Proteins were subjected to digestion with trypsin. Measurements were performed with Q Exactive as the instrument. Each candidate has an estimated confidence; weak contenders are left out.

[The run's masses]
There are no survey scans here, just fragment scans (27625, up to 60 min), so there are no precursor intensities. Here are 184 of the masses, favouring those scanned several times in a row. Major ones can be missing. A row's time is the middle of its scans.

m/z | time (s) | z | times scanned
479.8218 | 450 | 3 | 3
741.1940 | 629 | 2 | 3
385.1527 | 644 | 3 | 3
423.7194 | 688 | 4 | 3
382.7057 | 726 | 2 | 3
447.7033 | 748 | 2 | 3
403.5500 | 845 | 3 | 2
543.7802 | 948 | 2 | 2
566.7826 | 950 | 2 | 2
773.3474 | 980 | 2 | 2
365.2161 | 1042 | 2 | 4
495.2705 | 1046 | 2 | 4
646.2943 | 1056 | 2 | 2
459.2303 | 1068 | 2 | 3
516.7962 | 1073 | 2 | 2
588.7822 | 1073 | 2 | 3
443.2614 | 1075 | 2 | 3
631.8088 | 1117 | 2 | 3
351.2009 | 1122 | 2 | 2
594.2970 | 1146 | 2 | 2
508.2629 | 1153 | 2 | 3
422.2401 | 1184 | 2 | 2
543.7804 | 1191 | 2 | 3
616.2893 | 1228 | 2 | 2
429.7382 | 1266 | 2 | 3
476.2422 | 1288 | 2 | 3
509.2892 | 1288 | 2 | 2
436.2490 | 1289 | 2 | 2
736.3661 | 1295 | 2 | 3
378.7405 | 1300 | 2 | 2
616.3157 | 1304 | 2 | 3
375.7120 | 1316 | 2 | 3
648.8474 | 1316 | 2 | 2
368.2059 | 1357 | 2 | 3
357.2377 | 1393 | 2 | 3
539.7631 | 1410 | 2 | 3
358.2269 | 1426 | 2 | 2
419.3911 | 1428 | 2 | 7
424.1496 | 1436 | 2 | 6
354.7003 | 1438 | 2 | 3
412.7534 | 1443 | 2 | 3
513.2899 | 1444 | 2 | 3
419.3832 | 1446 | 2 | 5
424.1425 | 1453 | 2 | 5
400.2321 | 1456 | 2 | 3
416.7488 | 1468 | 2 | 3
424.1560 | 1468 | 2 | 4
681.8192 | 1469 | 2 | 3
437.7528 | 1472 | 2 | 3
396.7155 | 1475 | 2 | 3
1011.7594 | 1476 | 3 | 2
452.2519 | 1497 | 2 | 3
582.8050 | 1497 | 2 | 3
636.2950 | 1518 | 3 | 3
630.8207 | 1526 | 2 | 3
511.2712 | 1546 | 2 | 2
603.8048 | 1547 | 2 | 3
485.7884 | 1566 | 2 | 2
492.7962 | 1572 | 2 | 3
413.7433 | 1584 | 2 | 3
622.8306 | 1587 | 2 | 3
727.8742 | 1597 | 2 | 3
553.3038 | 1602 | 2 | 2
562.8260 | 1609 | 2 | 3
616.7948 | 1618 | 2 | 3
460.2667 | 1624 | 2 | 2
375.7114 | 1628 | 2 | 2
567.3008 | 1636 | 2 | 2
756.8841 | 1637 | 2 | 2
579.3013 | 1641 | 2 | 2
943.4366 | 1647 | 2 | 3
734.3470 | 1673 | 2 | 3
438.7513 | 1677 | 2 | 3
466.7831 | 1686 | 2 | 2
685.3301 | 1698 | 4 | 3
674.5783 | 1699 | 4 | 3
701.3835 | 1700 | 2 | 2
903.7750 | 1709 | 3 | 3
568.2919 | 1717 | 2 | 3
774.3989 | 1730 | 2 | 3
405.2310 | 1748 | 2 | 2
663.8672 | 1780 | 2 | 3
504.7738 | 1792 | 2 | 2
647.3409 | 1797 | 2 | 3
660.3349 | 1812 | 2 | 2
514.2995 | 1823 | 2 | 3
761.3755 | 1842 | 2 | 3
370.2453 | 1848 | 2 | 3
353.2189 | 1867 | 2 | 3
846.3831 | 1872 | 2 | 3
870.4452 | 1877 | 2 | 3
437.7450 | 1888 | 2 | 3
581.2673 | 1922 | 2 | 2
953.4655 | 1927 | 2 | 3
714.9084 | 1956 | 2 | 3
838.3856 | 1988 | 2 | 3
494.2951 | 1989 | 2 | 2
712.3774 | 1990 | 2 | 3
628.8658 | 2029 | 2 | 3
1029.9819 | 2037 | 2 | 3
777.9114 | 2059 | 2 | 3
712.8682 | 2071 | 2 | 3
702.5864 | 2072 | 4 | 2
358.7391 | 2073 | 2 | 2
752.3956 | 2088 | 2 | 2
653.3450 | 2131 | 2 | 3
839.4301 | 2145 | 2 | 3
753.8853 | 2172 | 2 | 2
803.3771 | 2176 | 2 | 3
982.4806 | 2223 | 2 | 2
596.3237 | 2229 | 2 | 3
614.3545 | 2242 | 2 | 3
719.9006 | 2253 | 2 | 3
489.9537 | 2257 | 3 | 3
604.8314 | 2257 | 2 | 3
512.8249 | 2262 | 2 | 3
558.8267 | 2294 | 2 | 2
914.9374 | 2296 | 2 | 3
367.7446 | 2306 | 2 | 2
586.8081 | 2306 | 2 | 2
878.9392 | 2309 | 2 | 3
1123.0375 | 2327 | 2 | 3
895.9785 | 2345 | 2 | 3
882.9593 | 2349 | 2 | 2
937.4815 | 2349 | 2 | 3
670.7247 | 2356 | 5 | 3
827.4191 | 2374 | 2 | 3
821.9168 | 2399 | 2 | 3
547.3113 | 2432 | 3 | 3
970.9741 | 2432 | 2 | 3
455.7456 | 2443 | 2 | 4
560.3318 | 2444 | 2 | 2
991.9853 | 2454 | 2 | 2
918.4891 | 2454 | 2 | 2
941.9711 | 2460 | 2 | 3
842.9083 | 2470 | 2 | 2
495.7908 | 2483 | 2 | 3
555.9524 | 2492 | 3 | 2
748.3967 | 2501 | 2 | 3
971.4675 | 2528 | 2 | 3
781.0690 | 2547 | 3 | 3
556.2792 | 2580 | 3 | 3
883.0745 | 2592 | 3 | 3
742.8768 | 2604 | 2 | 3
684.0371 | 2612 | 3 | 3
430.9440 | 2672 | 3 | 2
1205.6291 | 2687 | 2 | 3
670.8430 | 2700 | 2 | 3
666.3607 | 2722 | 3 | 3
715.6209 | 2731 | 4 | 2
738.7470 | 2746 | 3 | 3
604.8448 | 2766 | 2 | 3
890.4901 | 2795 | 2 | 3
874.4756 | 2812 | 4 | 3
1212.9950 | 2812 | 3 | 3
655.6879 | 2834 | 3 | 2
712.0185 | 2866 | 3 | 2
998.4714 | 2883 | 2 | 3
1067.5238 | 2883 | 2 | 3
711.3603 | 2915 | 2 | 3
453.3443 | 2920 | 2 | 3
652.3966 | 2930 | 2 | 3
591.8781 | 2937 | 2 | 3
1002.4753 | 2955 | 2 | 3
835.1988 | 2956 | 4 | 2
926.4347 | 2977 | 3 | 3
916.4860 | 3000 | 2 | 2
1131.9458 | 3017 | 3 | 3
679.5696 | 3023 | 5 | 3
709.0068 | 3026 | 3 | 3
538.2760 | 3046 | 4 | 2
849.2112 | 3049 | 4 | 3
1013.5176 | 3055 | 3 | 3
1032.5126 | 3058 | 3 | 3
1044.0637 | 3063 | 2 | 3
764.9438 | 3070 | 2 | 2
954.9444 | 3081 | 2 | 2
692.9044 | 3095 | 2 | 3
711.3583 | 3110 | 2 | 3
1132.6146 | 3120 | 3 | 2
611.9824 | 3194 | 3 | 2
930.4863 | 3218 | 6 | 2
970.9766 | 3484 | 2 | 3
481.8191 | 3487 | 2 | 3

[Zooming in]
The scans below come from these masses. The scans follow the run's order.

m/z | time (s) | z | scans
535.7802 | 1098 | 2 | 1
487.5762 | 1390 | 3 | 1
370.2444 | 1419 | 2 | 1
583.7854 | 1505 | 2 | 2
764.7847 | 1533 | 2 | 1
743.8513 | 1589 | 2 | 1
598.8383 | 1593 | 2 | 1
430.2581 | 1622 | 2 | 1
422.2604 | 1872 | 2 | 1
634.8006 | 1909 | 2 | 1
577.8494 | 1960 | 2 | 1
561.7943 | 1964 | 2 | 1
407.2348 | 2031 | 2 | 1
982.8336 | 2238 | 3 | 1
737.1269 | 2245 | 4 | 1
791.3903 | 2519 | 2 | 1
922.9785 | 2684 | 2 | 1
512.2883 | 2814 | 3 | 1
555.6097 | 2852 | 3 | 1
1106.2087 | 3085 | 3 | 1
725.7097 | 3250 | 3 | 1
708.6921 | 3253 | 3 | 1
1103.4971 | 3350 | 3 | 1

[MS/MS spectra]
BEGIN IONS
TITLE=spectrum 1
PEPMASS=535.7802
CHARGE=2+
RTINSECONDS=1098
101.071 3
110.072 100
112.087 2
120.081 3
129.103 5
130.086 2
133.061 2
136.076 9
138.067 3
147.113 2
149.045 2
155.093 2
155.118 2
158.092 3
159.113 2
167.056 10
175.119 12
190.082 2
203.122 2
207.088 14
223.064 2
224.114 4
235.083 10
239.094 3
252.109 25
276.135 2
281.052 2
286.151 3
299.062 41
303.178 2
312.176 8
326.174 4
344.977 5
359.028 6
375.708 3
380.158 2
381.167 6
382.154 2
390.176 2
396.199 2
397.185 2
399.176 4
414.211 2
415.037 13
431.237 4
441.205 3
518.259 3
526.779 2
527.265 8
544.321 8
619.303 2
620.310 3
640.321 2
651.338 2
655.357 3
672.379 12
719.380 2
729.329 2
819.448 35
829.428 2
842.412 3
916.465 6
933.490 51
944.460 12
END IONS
Fragment ions:
imm. Q	101.071
imm. H	110.072
imm. R-NH3	112.087
imm. F	120.081
y1-NH3	158.092
y1	175.119
a2	224.114
b2-NH3	235.083
b2	252.109
int FQ	276.135
y2-NH3	286.151
y2	303.178
b3-H2O	381.167
b3-NH3	382.154
int NFQ	390.176
b3	399.176
y3-NH3	414.211
y3	431.237
precursor-H2O 2+	526.779
precursor-NH3 2+	527.265
y4	544.321
b5	640.321
y5-NH3	655.357
y5	672.379
y6	819.448
y7-NH3	916.465
y7	933.490
Plausible peptides:
- HNFQLQQR, very strong, 99%

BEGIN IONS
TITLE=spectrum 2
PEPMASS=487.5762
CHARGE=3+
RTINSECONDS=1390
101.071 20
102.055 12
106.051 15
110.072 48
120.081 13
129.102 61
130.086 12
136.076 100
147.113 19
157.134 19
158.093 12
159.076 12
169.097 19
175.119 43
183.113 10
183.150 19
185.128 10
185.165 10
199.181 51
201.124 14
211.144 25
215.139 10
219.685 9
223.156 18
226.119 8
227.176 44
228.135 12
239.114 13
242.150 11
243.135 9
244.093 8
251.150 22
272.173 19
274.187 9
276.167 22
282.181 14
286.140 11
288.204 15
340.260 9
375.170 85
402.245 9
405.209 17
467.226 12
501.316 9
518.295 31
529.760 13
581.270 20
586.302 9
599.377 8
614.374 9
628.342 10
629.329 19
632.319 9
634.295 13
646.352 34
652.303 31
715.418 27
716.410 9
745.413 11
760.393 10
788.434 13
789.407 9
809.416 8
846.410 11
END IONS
Fragment ions:
imm. Q	101.071
imm. E	102.055
imm. H	110.072
imm. Y	136.076
y1-NH3	158.093
y1	175.119
b2	239.114
y2	276.167
y3	405.209
b4	467.226
y4	518.295
b5	581.270
y5-H2O	628.342
y5-NH3	629.329
b6-H2O	634.295
y5	646.352
b6	652.303
y6	809.416
Plausible peptides:
- HTLDNAYQLETR, very strong, 99%

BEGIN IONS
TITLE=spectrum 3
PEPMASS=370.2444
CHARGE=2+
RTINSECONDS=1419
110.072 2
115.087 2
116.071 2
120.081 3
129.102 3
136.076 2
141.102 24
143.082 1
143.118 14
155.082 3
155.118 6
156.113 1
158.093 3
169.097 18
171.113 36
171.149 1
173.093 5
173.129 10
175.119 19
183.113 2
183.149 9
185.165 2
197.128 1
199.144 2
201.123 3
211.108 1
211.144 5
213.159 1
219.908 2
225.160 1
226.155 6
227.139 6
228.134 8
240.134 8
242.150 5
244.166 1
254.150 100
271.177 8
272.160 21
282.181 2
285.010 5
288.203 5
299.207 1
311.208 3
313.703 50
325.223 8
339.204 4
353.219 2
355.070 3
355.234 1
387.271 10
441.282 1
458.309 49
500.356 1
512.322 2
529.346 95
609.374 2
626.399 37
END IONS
Fragment ions:
int AA-CO	115.087
int PA-CO	141.102
int AA	143.082
int AV-CO	143.118
y1-NH3	158.093
int PA	169.097
int AV	171.113
y1	175.119
a2	183.149
int VL-CO	185.165
b2	211.144
int VL	213.159
int PAA	240.134
int AAV	242.150
y2-NH3	271.177
b3	282.181
y2	288.203
y6 2+	313.703
a4	325.223
int PAAV	339.204
b4	353.219
int AAVL	355.234
y3	387.271
y4-NH3	441.282
y4	458.309
y5-NH3	512.322
y5	529.346
y6-NH3	609.374
y6	626.399
Plausible peptides:
- LPAAVLR, very strong, 98%

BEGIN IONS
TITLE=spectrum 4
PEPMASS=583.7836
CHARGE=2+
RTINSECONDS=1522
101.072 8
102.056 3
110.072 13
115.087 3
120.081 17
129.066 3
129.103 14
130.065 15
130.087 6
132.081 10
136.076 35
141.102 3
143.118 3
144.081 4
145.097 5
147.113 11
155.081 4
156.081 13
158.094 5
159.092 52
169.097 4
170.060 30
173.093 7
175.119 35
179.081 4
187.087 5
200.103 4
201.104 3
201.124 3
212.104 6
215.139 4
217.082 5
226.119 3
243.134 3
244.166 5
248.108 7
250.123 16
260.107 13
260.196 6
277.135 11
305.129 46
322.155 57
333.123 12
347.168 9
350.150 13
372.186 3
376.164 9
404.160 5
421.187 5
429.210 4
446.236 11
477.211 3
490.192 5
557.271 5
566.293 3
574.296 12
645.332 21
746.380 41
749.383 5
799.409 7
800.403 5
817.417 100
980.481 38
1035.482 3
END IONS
Fragment ions:
imm. Q	101.072
imm. Y	136.076
int AT-CO	145.097
int AT-H2O	155.081
y1-NH3	158.094
imm. W	159.092
int AT	173.093
y1	175.119
int AQ	200.103
a2	322.155
y3	347.168
b2	350.150
int ATAQ	372.186
b3	421.187
y4-NH3	429.210
y4	446.236
y5-NH3	557.271
y5	574.296
y6	645.332
y7	746.380
y8-H2O	799.409
y8	817.417
y9	980.481
Plausible peptides:
- WYATAQVGDR, very strong, 99%

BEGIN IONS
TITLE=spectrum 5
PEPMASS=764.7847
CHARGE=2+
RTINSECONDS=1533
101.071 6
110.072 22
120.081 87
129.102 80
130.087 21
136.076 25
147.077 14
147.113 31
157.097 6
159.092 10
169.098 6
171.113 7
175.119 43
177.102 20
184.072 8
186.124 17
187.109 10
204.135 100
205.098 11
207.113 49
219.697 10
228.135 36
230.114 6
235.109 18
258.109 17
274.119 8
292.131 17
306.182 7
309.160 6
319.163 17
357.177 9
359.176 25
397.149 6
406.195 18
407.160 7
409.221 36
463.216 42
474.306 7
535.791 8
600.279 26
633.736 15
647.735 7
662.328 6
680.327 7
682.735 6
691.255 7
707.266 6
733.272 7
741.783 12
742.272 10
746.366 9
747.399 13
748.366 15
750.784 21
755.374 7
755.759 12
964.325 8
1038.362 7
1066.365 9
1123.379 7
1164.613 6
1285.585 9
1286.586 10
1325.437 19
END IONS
Fragment ions: no ion series assigned
Plausible peptides: unknown

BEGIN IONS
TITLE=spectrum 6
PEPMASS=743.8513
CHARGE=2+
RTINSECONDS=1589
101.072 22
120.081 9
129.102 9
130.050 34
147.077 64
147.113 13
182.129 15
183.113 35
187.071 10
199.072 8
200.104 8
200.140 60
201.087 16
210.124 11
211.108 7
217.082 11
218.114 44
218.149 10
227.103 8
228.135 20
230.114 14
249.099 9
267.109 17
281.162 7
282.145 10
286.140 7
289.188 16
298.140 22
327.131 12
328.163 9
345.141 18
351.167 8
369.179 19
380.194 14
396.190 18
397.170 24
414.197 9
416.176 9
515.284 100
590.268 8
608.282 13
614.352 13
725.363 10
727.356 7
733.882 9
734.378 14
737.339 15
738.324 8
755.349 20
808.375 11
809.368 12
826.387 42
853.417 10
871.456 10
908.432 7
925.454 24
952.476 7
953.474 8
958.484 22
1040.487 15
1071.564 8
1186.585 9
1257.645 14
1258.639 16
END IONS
Fragment ions:
imm. Q	101.072
imm. F	120.081
y1-NH3	130.050
y1	147.077
y2-H2O	200.104
y2-NH3	201.087
y2	218.114
b2-H2O	249.099
b2	267.109
int AVD	286.140
int DTQ-H2O	327.131
y3-H2O	328.163
int DTQ	345.141
b3	380.194
int DTQA	416.176
b5-H2O	590.268
b5	608.282
a6	727.356
b6-H2O	737.339
b6-NH3	738.324
b6	755.349
b7-H2O	808.375
b7	826.387
b8-NH3	908.432
b8	925.454
b9	1040.487
Plausible peptides:
- EHLNNFAVDTQAQ, very strong, 99%

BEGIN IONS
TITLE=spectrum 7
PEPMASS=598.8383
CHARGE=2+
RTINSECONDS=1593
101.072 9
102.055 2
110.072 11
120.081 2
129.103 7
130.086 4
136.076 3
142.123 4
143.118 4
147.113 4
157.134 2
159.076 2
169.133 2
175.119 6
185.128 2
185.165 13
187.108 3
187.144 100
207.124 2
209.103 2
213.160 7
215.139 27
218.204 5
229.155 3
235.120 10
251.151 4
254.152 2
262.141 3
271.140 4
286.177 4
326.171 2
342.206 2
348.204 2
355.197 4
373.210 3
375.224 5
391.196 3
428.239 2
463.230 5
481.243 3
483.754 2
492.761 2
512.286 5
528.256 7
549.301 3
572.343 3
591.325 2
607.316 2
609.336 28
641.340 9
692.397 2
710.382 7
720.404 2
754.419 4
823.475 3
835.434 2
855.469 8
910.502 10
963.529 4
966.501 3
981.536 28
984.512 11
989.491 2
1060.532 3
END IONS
Fragment ions:
imm. E	102.055
imm. H	110.072
y1	175.119
a2	185.165
b2	213.160
b3	342.206
y3	391.196
y7 2+	428.239
y8-H2O 2+	483.754
y8 2+	492.761
y4	528.256
y9 2+	549.301
y5	641.340
y6	754.419
y7	855.469
y8-H2O	966.501
y8	984.512
Plausible peptides:
- VLETILHSER, very strong, 99%
Probably co-isolated: TIASLTPHLDK (2+), giving y1 147.113, b2 215.139, y2 262.141, b3 286.177, b4 373.210, y3 375.224, y4 512.286, y5 609.336, y6 710.382, y7 823.475, y8 910.502, y9 981.536

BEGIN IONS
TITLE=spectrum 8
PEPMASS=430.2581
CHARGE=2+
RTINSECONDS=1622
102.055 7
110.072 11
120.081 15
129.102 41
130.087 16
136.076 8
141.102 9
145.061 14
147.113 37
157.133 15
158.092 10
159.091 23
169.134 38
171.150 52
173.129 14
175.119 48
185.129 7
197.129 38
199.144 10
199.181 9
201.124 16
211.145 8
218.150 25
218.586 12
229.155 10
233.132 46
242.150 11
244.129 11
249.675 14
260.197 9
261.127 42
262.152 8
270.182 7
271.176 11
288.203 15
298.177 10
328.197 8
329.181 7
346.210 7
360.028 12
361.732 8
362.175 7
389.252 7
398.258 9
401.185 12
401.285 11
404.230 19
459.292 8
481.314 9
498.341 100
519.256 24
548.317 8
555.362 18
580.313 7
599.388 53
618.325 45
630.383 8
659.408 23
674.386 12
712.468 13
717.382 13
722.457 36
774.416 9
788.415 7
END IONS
Fragment ions:
y1-NH3	158.092
y1	175.119
b2-CH4SO	197.129
a2	233.132
y4 2+	249.675
b2	261.127
y2-NH3	271.176
y2	288.203
b3-CH4SO	298.177
b3	362.175
precursor-CH4SO 2+	398.258
y3	401.285
y4-NH3	481.314
y4	498.341
y5	599.388
y6	712.468
Plausible peptides:
- M[+15.9949]LTPIIR, very strong, 99%

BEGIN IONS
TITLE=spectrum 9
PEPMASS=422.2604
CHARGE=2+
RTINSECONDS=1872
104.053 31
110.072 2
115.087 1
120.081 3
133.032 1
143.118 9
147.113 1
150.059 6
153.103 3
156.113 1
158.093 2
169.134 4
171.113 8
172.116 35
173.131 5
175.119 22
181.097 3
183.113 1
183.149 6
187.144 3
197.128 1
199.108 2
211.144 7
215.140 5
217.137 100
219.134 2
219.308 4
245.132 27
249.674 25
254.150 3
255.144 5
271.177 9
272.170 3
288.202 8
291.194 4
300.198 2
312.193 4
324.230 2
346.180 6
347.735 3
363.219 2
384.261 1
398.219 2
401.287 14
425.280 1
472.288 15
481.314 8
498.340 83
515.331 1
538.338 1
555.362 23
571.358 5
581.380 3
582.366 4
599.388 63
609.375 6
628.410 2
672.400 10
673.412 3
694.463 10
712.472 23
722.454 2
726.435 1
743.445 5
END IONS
Relative to scan 8, this peptide measures about 16.00 Da lighter. The peaks in common include scan 8's y1, y2, y3, y4, y4 2+, y5 and y6. Moved by the same mass: that scan's b2 to 245.132, b3 to 346.180.
Fragment ions:
imm. M	104.053
y1-NH3	158.093
y1	175.119
int TP-H2O	181.097
int PI-CO	183.149
int LT-CO	187.144
int LT-H2O	197.128
int TP	199.108
int PI	211.144
int LT	215.140
a2	217.137
b2	245.132
y4 2+	249.674
y2-NH3	271.177
y2	288.202
y5-H2O 2+	291.194
y5 2+	300.198
int LTP	312.193
int PII	324.230
b3	346.180
y6-H2O 2+	347.735
y3-NH3	384.261
y3	401.287
int LTPI	425.280
y4-NH3	481.314
y4	498.340
y5-H2O	581.380
y5-NH3	582.366
y5	599.388
y6-H2O	694.463
y6	712.472
Plausible peptides:
- MLTPIIR, very strong, 99%
Probably co-isolated: VATVSLPR (2+), giving b2 171.113, y2 272.170, y4 472.288, y5 571.358, y6 672.400, y7 743.445

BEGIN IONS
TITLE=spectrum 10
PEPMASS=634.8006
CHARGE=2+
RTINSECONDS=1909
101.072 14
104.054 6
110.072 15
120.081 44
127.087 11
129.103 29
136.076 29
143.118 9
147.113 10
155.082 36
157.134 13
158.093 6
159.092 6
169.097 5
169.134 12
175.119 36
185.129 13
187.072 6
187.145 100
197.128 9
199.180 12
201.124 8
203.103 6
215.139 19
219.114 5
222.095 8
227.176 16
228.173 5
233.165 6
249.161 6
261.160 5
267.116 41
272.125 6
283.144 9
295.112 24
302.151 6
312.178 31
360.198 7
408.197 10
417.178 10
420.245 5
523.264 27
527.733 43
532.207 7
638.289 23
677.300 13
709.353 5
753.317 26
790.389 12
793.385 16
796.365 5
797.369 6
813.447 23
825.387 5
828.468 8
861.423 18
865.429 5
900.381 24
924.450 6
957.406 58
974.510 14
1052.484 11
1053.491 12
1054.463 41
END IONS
Fragment ions:
imm. F	120.081
int PG-CO	127.087
imm. Y	136.076
int PG	155.082
y1-NH3	158.093
y1	175.119
a2	187.145
b2-H2O	197.128
b2	215.139
int PGF	302.151
y3	360.198
int PGFD	417.178
y4	523.264
y9 2+	527.733
int PGFDD	532.207
y5	638.289
y6	753.317
y7	900.381
y8	957.406
y9	1054.463
Plausible peptides:
- TIPGFDDYNAR, very strong, 99%

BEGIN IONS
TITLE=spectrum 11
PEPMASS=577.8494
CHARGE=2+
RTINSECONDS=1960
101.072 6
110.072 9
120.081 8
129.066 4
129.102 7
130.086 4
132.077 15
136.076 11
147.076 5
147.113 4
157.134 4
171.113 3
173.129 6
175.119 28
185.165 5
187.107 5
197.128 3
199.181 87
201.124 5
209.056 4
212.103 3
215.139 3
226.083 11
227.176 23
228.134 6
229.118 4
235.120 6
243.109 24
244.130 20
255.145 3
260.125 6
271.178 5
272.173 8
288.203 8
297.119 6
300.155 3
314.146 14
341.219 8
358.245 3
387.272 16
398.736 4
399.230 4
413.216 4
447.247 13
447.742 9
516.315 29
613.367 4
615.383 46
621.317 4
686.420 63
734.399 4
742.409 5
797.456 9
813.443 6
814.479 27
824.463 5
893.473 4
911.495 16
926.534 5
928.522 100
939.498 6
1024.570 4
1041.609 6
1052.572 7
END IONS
Fragment ions:
imm. Q	101.072
int AV	171.113
y1	175.119
a2	199.181
int VE-CO	201.124
b2	227.176
int IN	228.134
int VE	229.118
int NQ	243.109
y2-NH3	271.178
y2	288.203
int AVE	300.155
int NQA	314.146
b3	341.219
y3	387.272
y7-H2O 2+	398.736
y7-NH3 2+	399.230
int NQAV	413.216
y4	516.315
y5	615.383
y6	686.420
y7-NH3	797.456
y7	814.479
y8-NH3	911.495
y8	928.522
y9-NH3	1024.570
y9	1041.609
Plausible peptides:
- LINQAVEVLR, very strong, 99%
Probably co-isolated: QTLAEVIEPR (2+), giving y2 272.173, y5 613.367, y6 742.409, y7 813.443, y8 926.534

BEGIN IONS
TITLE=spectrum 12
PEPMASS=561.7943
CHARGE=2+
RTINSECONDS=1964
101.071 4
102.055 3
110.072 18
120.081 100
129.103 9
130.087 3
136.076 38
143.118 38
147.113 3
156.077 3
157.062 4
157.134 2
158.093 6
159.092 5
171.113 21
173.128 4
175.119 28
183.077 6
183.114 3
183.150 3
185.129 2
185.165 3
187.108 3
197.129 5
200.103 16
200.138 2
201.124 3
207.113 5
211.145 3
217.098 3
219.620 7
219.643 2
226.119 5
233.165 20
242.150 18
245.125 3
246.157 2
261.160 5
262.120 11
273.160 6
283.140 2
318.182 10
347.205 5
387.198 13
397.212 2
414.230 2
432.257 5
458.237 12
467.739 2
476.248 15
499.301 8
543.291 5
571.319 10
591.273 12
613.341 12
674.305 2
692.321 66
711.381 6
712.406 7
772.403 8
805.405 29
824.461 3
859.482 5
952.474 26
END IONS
Fragment ions:
imm. E	102.055
imm. F	120.081
a2	143.118
y1-NH3	158.093
b2	171.113
y1	175.119
int IF-CO	233.165
y2	246.157
int IF	261.160
b3	318.182
y3	347.205
y4-H2O	458.237
y8-H2O 2+	467.739
y4	476.248
y5	591.273
y6-H2O	674.305
y6	692.321
y7	805.405
y8	952.474
Plausible peptides:
- GIFLTDETAR, moderate, 75%
- GLFLTDETAR, very weak, 25%
I/L variants: identical fragment masses.

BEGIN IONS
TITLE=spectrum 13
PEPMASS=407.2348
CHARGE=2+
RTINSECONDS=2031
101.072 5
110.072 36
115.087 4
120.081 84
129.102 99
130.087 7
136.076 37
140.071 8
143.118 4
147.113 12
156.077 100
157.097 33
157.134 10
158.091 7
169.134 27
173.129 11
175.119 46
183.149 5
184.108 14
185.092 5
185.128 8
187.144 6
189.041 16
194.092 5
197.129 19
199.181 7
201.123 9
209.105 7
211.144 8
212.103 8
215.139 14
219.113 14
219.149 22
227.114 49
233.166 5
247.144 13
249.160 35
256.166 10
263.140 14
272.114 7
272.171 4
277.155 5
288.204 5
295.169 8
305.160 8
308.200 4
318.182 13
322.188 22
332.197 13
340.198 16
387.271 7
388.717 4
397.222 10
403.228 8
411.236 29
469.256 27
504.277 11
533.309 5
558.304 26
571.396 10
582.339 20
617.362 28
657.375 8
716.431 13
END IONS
Fragment ions:
imm. H	110.072
imm. F	120.081
a2	129.102
y1	156.077
b2	157.097
int AL-CO	157.134
int AL	185.128
y2-H2O	209.105
int FA	219.113
int VF-CO	219.149
y2	227.114
int VF	247.144
b3	256.166
int VFA	318.182
y3-H2O	322.188
int FAL	332.197
y3	340.198
y4	411.236
y5	558.304
y6	657.375
Plausible peptides:
- GVVFALAH, very strong, 98%

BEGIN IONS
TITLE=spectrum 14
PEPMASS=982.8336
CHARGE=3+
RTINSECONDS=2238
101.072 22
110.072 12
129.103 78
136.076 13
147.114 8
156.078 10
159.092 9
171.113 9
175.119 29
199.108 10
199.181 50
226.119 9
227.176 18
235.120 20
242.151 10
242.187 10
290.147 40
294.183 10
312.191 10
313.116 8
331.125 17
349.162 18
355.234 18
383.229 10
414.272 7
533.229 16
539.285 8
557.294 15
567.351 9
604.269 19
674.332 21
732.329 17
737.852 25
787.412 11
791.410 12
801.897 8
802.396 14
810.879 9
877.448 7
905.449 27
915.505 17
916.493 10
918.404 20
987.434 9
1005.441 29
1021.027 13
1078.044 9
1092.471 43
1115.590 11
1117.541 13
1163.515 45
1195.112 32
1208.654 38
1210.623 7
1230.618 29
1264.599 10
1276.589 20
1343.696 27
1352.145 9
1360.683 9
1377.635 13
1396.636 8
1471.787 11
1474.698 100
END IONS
Fragment ions:
imm. Q	101.072
imm. H	110.072
imm. W	159.092
int PT-CO	171.113
y1	175.119
int PT	199.108
a2	199.181
b2	227.176
int PH	235.120
int IQ	242.151
int LK	242.187
y2	290.147
int PTL-H2O	294.183
int PTL	312.191
int QSD-H2O	313.116
int QSD	331.125
int PHN	349.162
b3	355.234
int PTLA	383.229
y5	533.229
b5-H2O	539.285
b5	557.294
int PIDLK	567.351
y6	604.269
int PHNPID	674.332
y7	732.329
y14 2+	737.852
b7	791.410
y15 2+	801.897
y15 2+ M+1	802.396
a8	877.448
b8	905.449
y8	918.404
y9-H2O	987.434
y9	1005.441
y19 2+	1021.027
y20 2+	1078.044
y10	1092.471
b10	1115.590
y11	1163.515
y22 2+	1195.112
b11	1230.618
y12	1276.589
b12	1343.696
y13	1377.635
b13	1471.787
y14	1474.698
Plausible peptides:
- LIQSDPHNPIDLKPTLASSWQAGADDR at M+1, very strong, 99%

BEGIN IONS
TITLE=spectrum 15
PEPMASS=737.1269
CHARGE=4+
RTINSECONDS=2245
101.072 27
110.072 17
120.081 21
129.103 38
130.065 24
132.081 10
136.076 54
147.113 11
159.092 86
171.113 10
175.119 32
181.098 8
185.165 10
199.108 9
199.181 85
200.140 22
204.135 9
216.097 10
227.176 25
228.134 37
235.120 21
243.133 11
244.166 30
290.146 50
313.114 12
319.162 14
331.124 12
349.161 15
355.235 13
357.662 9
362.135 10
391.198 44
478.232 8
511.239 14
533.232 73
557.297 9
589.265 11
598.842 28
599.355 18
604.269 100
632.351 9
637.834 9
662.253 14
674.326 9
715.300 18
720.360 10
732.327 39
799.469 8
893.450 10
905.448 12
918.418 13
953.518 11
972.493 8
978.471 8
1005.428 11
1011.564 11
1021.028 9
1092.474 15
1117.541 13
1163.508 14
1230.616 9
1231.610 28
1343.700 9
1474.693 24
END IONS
Fragment ions:
imm. Q	101.072
imm. H	110.072
imm. W	159.092
int PT-CO	171.113
y1	175.119
int PT-H2O	181.098
int PT	199.108
a2	199.181
int QS	216.097
b2	227.176
int PH	235.120
y2	290.146
int QSD-H2O	313.114
int QSD	331.124
int PHN	349.161
b3	355.235
y7-H2O 2+	357.662
y5	533.232
b5	557.297
y6	604.269
int PHNPID	674.326
y7-NH3	715.300
y7	732.327
b8	905.448
y8	918.418
y18 2+	972.493
y19 2+	1021.028
y10	1092.474
y11	1163.508
b11	1230.616
b12	1343.700
y14	1474.693
Plausible peptides:
- LIQSDPHNPIDLKPTLASSWQAGADDR, very strong, 99%

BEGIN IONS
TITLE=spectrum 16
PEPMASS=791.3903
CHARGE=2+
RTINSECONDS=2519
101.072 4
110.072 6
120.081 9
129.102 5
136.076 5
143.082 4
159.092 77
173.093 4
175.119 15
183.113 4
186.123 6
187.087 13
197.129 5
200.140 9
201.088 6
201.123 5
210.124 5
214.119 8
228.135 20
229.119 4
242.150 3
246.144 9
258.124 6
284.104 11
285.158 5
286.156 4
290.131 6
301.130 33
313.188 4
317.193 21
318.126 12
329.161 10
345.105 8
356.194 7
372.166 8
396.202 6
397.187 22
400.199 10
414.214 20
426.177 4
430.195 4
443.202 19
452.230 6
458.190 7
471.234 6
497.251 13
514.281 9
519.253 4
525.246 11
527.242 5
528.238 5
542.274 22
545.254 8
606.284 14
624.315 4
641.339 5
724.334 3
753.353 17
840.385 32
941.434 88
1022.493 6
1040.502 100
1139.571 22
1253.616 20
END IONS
Fragment ions:
imm. F	120.081
b2	143.082
imm. W	159.092
y1	175.119
int VT-H2O	183.113
int NV-CO	186.123
int VT	201.123
int NV	214.119
int AW	258.124
int WN	301.130
int NVV	313.188
y3	317.193
b3	329.161
int AWN	372.166
int WNV	400.199
y4-H2O	414.214
b4-NH3	426.177
b4	443.202
int AWNV	471.234
a5	514.281
y5	519.253
b5-NH3	525.246
b5	542.274
y6	606.284
b6-NH3	624.315
b6	641.339
y7	753.353
y8	840.385
y9	941.434
y10-H2O	1022.493
y10	1040.502
y11	1139.571
y12	1253.616
Plausible peptides:
- AAWNVVTSFSSDAAR, very strong, 99%

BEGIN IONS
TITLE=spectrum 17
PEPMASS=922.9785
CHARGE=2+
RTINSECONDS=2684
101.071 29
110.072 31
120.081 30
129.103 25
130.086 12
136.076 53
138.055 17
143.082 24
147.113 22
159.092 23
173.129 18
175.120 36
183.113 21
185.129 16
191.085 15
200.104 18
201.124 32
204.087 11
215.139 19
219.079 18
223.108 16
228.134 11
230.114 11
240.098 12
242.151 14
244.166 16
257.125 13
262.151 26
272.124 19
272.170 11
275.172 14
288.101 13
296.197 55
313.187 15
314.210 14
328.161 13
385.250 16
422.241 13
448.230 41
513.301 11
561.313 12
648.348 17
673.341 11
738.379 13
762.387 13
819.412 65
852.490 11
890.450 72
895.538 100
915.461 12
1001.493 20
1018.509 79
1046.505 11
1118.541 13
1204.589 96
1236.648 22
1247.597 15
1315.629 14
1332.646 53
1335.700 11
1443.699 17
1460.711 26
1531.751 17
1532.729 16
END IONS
Fragment ions:
imm. Q	101.071
imm. W	159.092
a2	173.129
y1	175.120
b2-H2O	183.113
int LA	185.129
int AQ	200.104
b2	201.124
int TL	215.139
int QQ	257.125
y2	262.151
b3-H2O	296.197
int LAQ	313.187
b3	314.210
int AQQ	328.161
b4	385.250
y3	448.230
b5	513.301
y4	561.313
y5	648.348
y6	762.387
y7	819.412
y8	890.450
y9-NH3	1001.493
y9	1018.509
y10	1204.589
y11-NH3	1315.629
y11	1332.646
y12-NH3	1443.699
y12	1460.711
y13	1531.751
Plausible peptides:
- VTLAQQWQAGNSIWSR, very strong, 99%

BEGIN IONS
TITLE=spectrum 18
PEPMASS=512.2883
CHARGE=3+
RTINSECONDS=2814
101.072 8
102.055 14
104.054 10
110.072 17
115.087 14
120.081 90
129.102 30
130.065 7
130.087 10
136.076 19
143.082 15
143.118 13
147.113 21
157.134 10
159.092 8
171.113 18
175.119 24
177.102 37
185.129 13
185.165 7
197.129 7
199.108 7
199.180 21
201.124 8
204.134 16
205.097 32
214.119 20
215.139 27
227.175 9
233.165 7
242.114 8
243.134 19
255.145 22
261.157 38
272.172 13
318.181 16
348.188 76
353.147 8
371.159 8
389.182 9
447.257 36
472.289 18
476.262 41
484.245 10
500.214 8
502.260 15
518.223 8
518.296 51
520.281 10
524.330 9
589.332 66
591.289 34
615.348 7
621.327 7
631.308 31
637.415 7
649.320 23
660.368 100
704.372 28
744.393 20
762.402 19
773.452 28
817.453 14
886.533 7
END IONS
Fragment ions:
imm. E	102.055
int AA-CO	115.087
imm. F	120.081
y1-H2O	129.102
y1-NH3	130.087
int AA	143.082
int AV-CO	143.118
y1	147.113
int IA-CO	157.134
int AV	171.113
int IA	185.129
int LI-CO	199.180
y2	204.134
int AAA	214.119
a2	215.139
int LI	227.175
b2	243.134
y3	261.157
y4	348.188
y5	447.257
b5-H2O	484.245
y6	518.296
y7	589.332
a6	621.327
b6-H2O	631.308
b6	649.320
y8	660.368
b7-H2O	744.393
b7	762.402
y9	773.452
y10	886.533
Plausible peptides:
- IETGTFLIAAAVSGGK, very strong, 99%

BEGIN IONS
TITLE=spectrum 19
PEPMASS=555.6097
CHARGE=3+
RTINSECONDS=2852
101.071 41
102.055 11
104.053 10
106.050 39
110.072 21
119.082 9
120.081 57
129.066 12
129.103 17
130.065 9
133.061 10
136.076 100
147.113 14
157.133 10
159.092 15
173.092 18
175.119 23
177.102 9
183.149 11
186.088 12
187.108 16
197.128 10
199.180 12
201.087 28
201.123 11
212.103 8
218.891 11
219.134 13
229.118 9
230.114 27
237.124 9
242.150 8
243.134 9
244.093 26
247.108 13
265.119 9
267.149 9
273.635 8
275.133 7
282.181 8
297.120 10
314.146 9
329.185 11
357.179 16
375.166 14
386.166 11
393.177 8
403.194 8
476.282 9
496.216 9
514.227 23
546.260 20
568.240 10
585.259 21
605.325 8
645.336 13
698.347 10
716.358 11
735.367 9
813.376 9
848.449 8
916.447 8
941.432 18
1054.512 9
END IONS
Fragment ions: no ion series assigned
Plausible peptides: none found

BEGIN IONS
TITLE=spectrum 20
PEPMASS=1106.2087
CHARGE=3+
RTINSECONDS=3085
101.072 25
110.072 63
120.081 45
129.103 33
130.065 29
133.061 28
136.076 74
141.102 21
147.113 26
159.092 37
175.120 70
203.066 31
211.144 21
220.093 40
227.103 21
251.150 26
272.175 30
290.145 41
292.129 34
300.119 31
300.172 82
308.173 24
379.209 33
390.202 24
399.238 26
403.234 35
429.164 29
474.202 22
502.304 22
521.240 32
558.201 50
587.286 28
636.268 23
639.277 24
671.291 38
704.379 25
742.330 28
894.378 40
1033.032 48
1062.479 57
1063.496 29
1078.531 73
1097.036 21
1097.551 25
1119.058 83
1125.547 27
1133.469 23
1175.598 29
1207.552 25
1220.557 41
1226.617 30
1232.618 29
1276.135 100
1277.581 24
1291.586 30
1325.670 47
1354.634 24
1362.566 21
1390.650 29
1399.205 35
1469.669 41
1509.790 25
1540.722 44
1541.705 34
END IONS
Fragment ions:
y1-H2O	129.103
y1	147.113
imm. W	159.092
b4	474.202
b5	587.286
y5	636.268
y9	1062.479
y11	1220.557
y12	1291.586
y13	1390.650
Plausible peptides:
- TADWIVDLGPEGGSGGGEILVAGTPETVADC[+71.0371]EK at M+2, strong, 90%
- LDYQFVSNIGDAGTVGARPDNTMLSLGVSYR, very weak, 10%
The evidence is split between these peptides.

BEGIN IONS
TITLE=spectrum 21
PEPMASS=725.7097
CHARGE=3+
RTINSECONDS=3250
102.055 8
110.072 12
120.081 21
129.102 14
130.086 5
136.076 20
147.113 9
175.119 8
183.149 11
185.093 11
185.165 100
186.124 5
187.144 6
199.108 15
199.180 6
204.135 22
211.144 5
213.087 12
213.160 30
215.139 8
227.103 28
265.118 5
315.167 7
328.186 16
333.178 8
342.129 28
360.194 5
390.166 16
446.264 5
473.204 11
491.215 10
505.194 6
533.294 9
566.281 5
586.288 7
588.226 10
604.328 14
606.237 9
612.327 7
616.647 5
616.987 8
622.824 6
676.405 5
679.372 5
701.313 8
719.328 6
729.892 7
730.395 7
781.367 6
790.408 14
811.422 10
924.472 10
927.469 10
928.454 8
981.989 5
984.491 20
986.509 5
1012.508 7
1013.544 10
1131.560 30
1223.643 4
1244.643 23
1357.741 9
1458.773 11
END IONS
Fragment ions:
imm. E	102.055
imm. H	110.072
imm. F	120.081
y1-H2O	129.102
y1-NH3	130.086
imm. Y	136.076
y1	147.113
int DP-CO	185.093
a2	185.165
y2-H2O	186.124
int TI-CO	187.144
int PE-CO	199.108
y2	204.135
int DP	213.087
b2	213.160
int TI	215.139
int PE	227.103
int YT	265.118
y3-H2O	315.167
b3	328.186
y3	333.178
int DPE	342.129
int PEY	390.166
y4	446.264
int PEYT	491.215
int DPEY	505.194
y5	533.294
y10 2+	566.281
y6	604.328
y16 3+	616.647
y16 3+ M+1	616.987
y11 2+	622.824
y12 2+	679.372
y13 2+	729.892
y13 2+ M+1	730.395
y7	790.408
y14 2+	811.422
y16 2+	924.472
y8	927.469
y17 2+	981.989
y9	984.491
y10	1131.560
y11	1244.643
y12	1357.741
y13	1458.773
Plausible peptides:
- LVDPEYTIIFGHWASLEGK, very strong, 99%

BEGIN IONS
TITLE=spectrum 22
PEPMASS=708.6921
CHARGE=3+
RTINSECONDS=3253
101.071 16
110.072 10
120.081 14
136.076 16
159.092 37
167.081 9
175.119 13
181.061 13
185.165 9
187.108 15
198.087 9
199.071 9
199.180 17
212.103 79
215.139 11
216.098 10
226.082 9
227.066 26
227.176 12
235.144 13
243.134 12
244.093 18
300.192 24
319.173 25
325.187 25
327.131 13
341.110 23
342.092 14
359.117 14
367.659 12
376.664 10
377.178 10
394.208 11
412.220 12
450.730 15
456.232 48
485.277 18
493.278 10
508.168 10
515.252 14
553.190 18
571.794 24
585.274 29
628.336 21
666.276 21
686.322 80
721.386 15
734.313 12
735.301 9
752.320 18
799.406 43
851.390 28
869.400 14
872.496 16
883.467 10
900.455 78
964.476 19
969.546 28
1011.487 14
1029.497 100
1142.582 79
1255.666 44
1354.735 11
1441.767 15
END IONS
Fragment ions:
a1	101.071
imm. H	110.072
y1	175.119
int SV	187.108
int II-CO	199.180
int PN	212.103
int TL	215.139
a2	216.098
b2-H2O	226.082
b2-NH3	227.066
int II	227.176
int IE	243.134
b2	244.093
int LSV	300.192
y3	319.173
int PNL	325.187
int DPN	327.131
b3-H2O	341.110
b3-NH3	342.092
b3	359.117
int PNLS	412.220
y8 2+	450.730
y4	456.232
y9 2+	515.252
b5-NH3	553.190
y10 2+	571.794
y5	585.274
y11 2+	628.336
b6-NH3	666.276
y6	686.322
y13 2+	721.386
b7-H2O	752.320
y7	799.406
b8-H2O	851.390
b8	869.400
y8	900.455
b9-H2O	964.476
y9-H2O	1011.487
y9	1029.497
y10	1142.582
y11	1255.666
y12	1354.735
y13	1441.767
Plausible peptides:
- QDDPNLSVIIETLTEHGSR, very strong, 99%

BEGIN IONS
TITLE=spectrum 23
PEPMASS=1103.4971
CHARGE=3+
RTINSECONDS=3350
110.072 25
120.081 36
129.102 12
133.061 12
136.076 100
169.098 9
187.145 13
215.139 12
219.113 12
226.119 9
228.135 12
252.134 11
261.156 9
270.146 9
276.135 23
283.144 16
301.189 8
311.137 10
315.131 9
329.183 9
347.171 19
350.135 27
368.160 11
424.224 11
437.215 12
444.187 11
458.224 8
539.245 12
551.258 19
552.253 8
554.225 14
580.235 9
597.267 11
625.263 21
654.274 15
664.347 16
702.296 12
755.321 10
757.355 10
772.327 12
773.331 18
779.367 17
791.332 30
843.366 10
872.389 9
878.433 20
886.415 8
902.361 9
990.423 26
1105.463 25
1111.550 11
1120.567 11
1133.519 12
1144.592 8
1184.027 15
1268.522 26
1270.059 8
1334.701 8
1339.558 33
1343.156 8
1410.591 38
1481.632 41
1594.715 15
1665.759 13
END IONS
Fragment ions:
imm. H	110.072
imm. F	120.081
y1-H2O	129.102
imm. Y	136.076
int AF	219.113
int GGL	228.135
y2	261.156
int FGA	276.135
int DAQ	315.131
int AVTG	329.183
int GAFA	347.171
b3	350.135
int YFG	368.160
y3	424.224
y4	539.245
b5	554.225
a6	597.267
b6	625.263
y5	654.274
b7	772.327
y6-H2O	773.331
y6	791.332
b8	843.366
y7-NH3	902.361
y8	990.423
y9	1105.463
y22 2+	1184.027
y10	1268.522
y11	1339.558
y12	1410.591
y13	1481.632
y14	1594.715
y15	1665.759
Plausible peptides:
- ADYFGAFAVTGGLEEDALAAAYDAQHDDYNK, very strong, 99%

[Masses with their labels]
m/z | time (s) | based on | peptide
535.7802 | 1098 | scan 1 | HNFQLQQR
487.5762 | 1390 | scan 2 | HTLDNAYQLETR
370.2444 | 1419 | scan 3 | LPAAVLR
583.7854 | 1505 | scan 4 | WYATAQVGDR
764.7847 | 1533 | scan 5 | unassigned
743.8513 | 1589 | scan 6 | EHLNNFAVDTQAQ
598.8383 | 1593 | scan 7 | VLETILHSER
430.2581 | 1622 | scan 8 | M[+15.9949]LTPIIR
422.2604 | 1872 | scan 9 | MLTPIIR
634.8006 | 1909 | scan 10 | TIPGFDDYNAR
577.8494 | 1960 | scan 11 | LINQAVEVLR
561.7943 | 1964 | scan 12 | GIFLTDETAR (I or L uncertain)
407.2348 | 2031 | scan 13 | GVVFALAH
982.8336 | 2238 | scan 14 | LIQSDPHNPIDLKPTLASSWQAGADDR at M+1
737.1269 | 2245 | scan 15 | LIQSDPHNPIDLKPTLASSWQAGADDR
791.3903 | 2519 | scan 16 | AAWNVVTSFSSDAAR
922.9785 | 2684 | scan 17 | VTLAQQWQAGNSIWSR
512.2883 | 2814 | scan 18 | IETGTFLIAAAVSGGK
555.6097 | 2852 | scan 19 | unassigned
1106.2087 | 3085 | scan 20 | TADWIVDLGPEGGSGGGEILVAGTPETVADC[+71.0371]EK at M+2
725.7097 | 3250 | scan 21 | LVDPEYTIIFGHWASLEGK
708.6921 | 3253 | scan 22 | QDDPNLSVIIETLTEHGSR
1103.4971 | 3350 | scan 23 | ADYFGAFAVTGGLEEDALAAAYDAQHDDYNK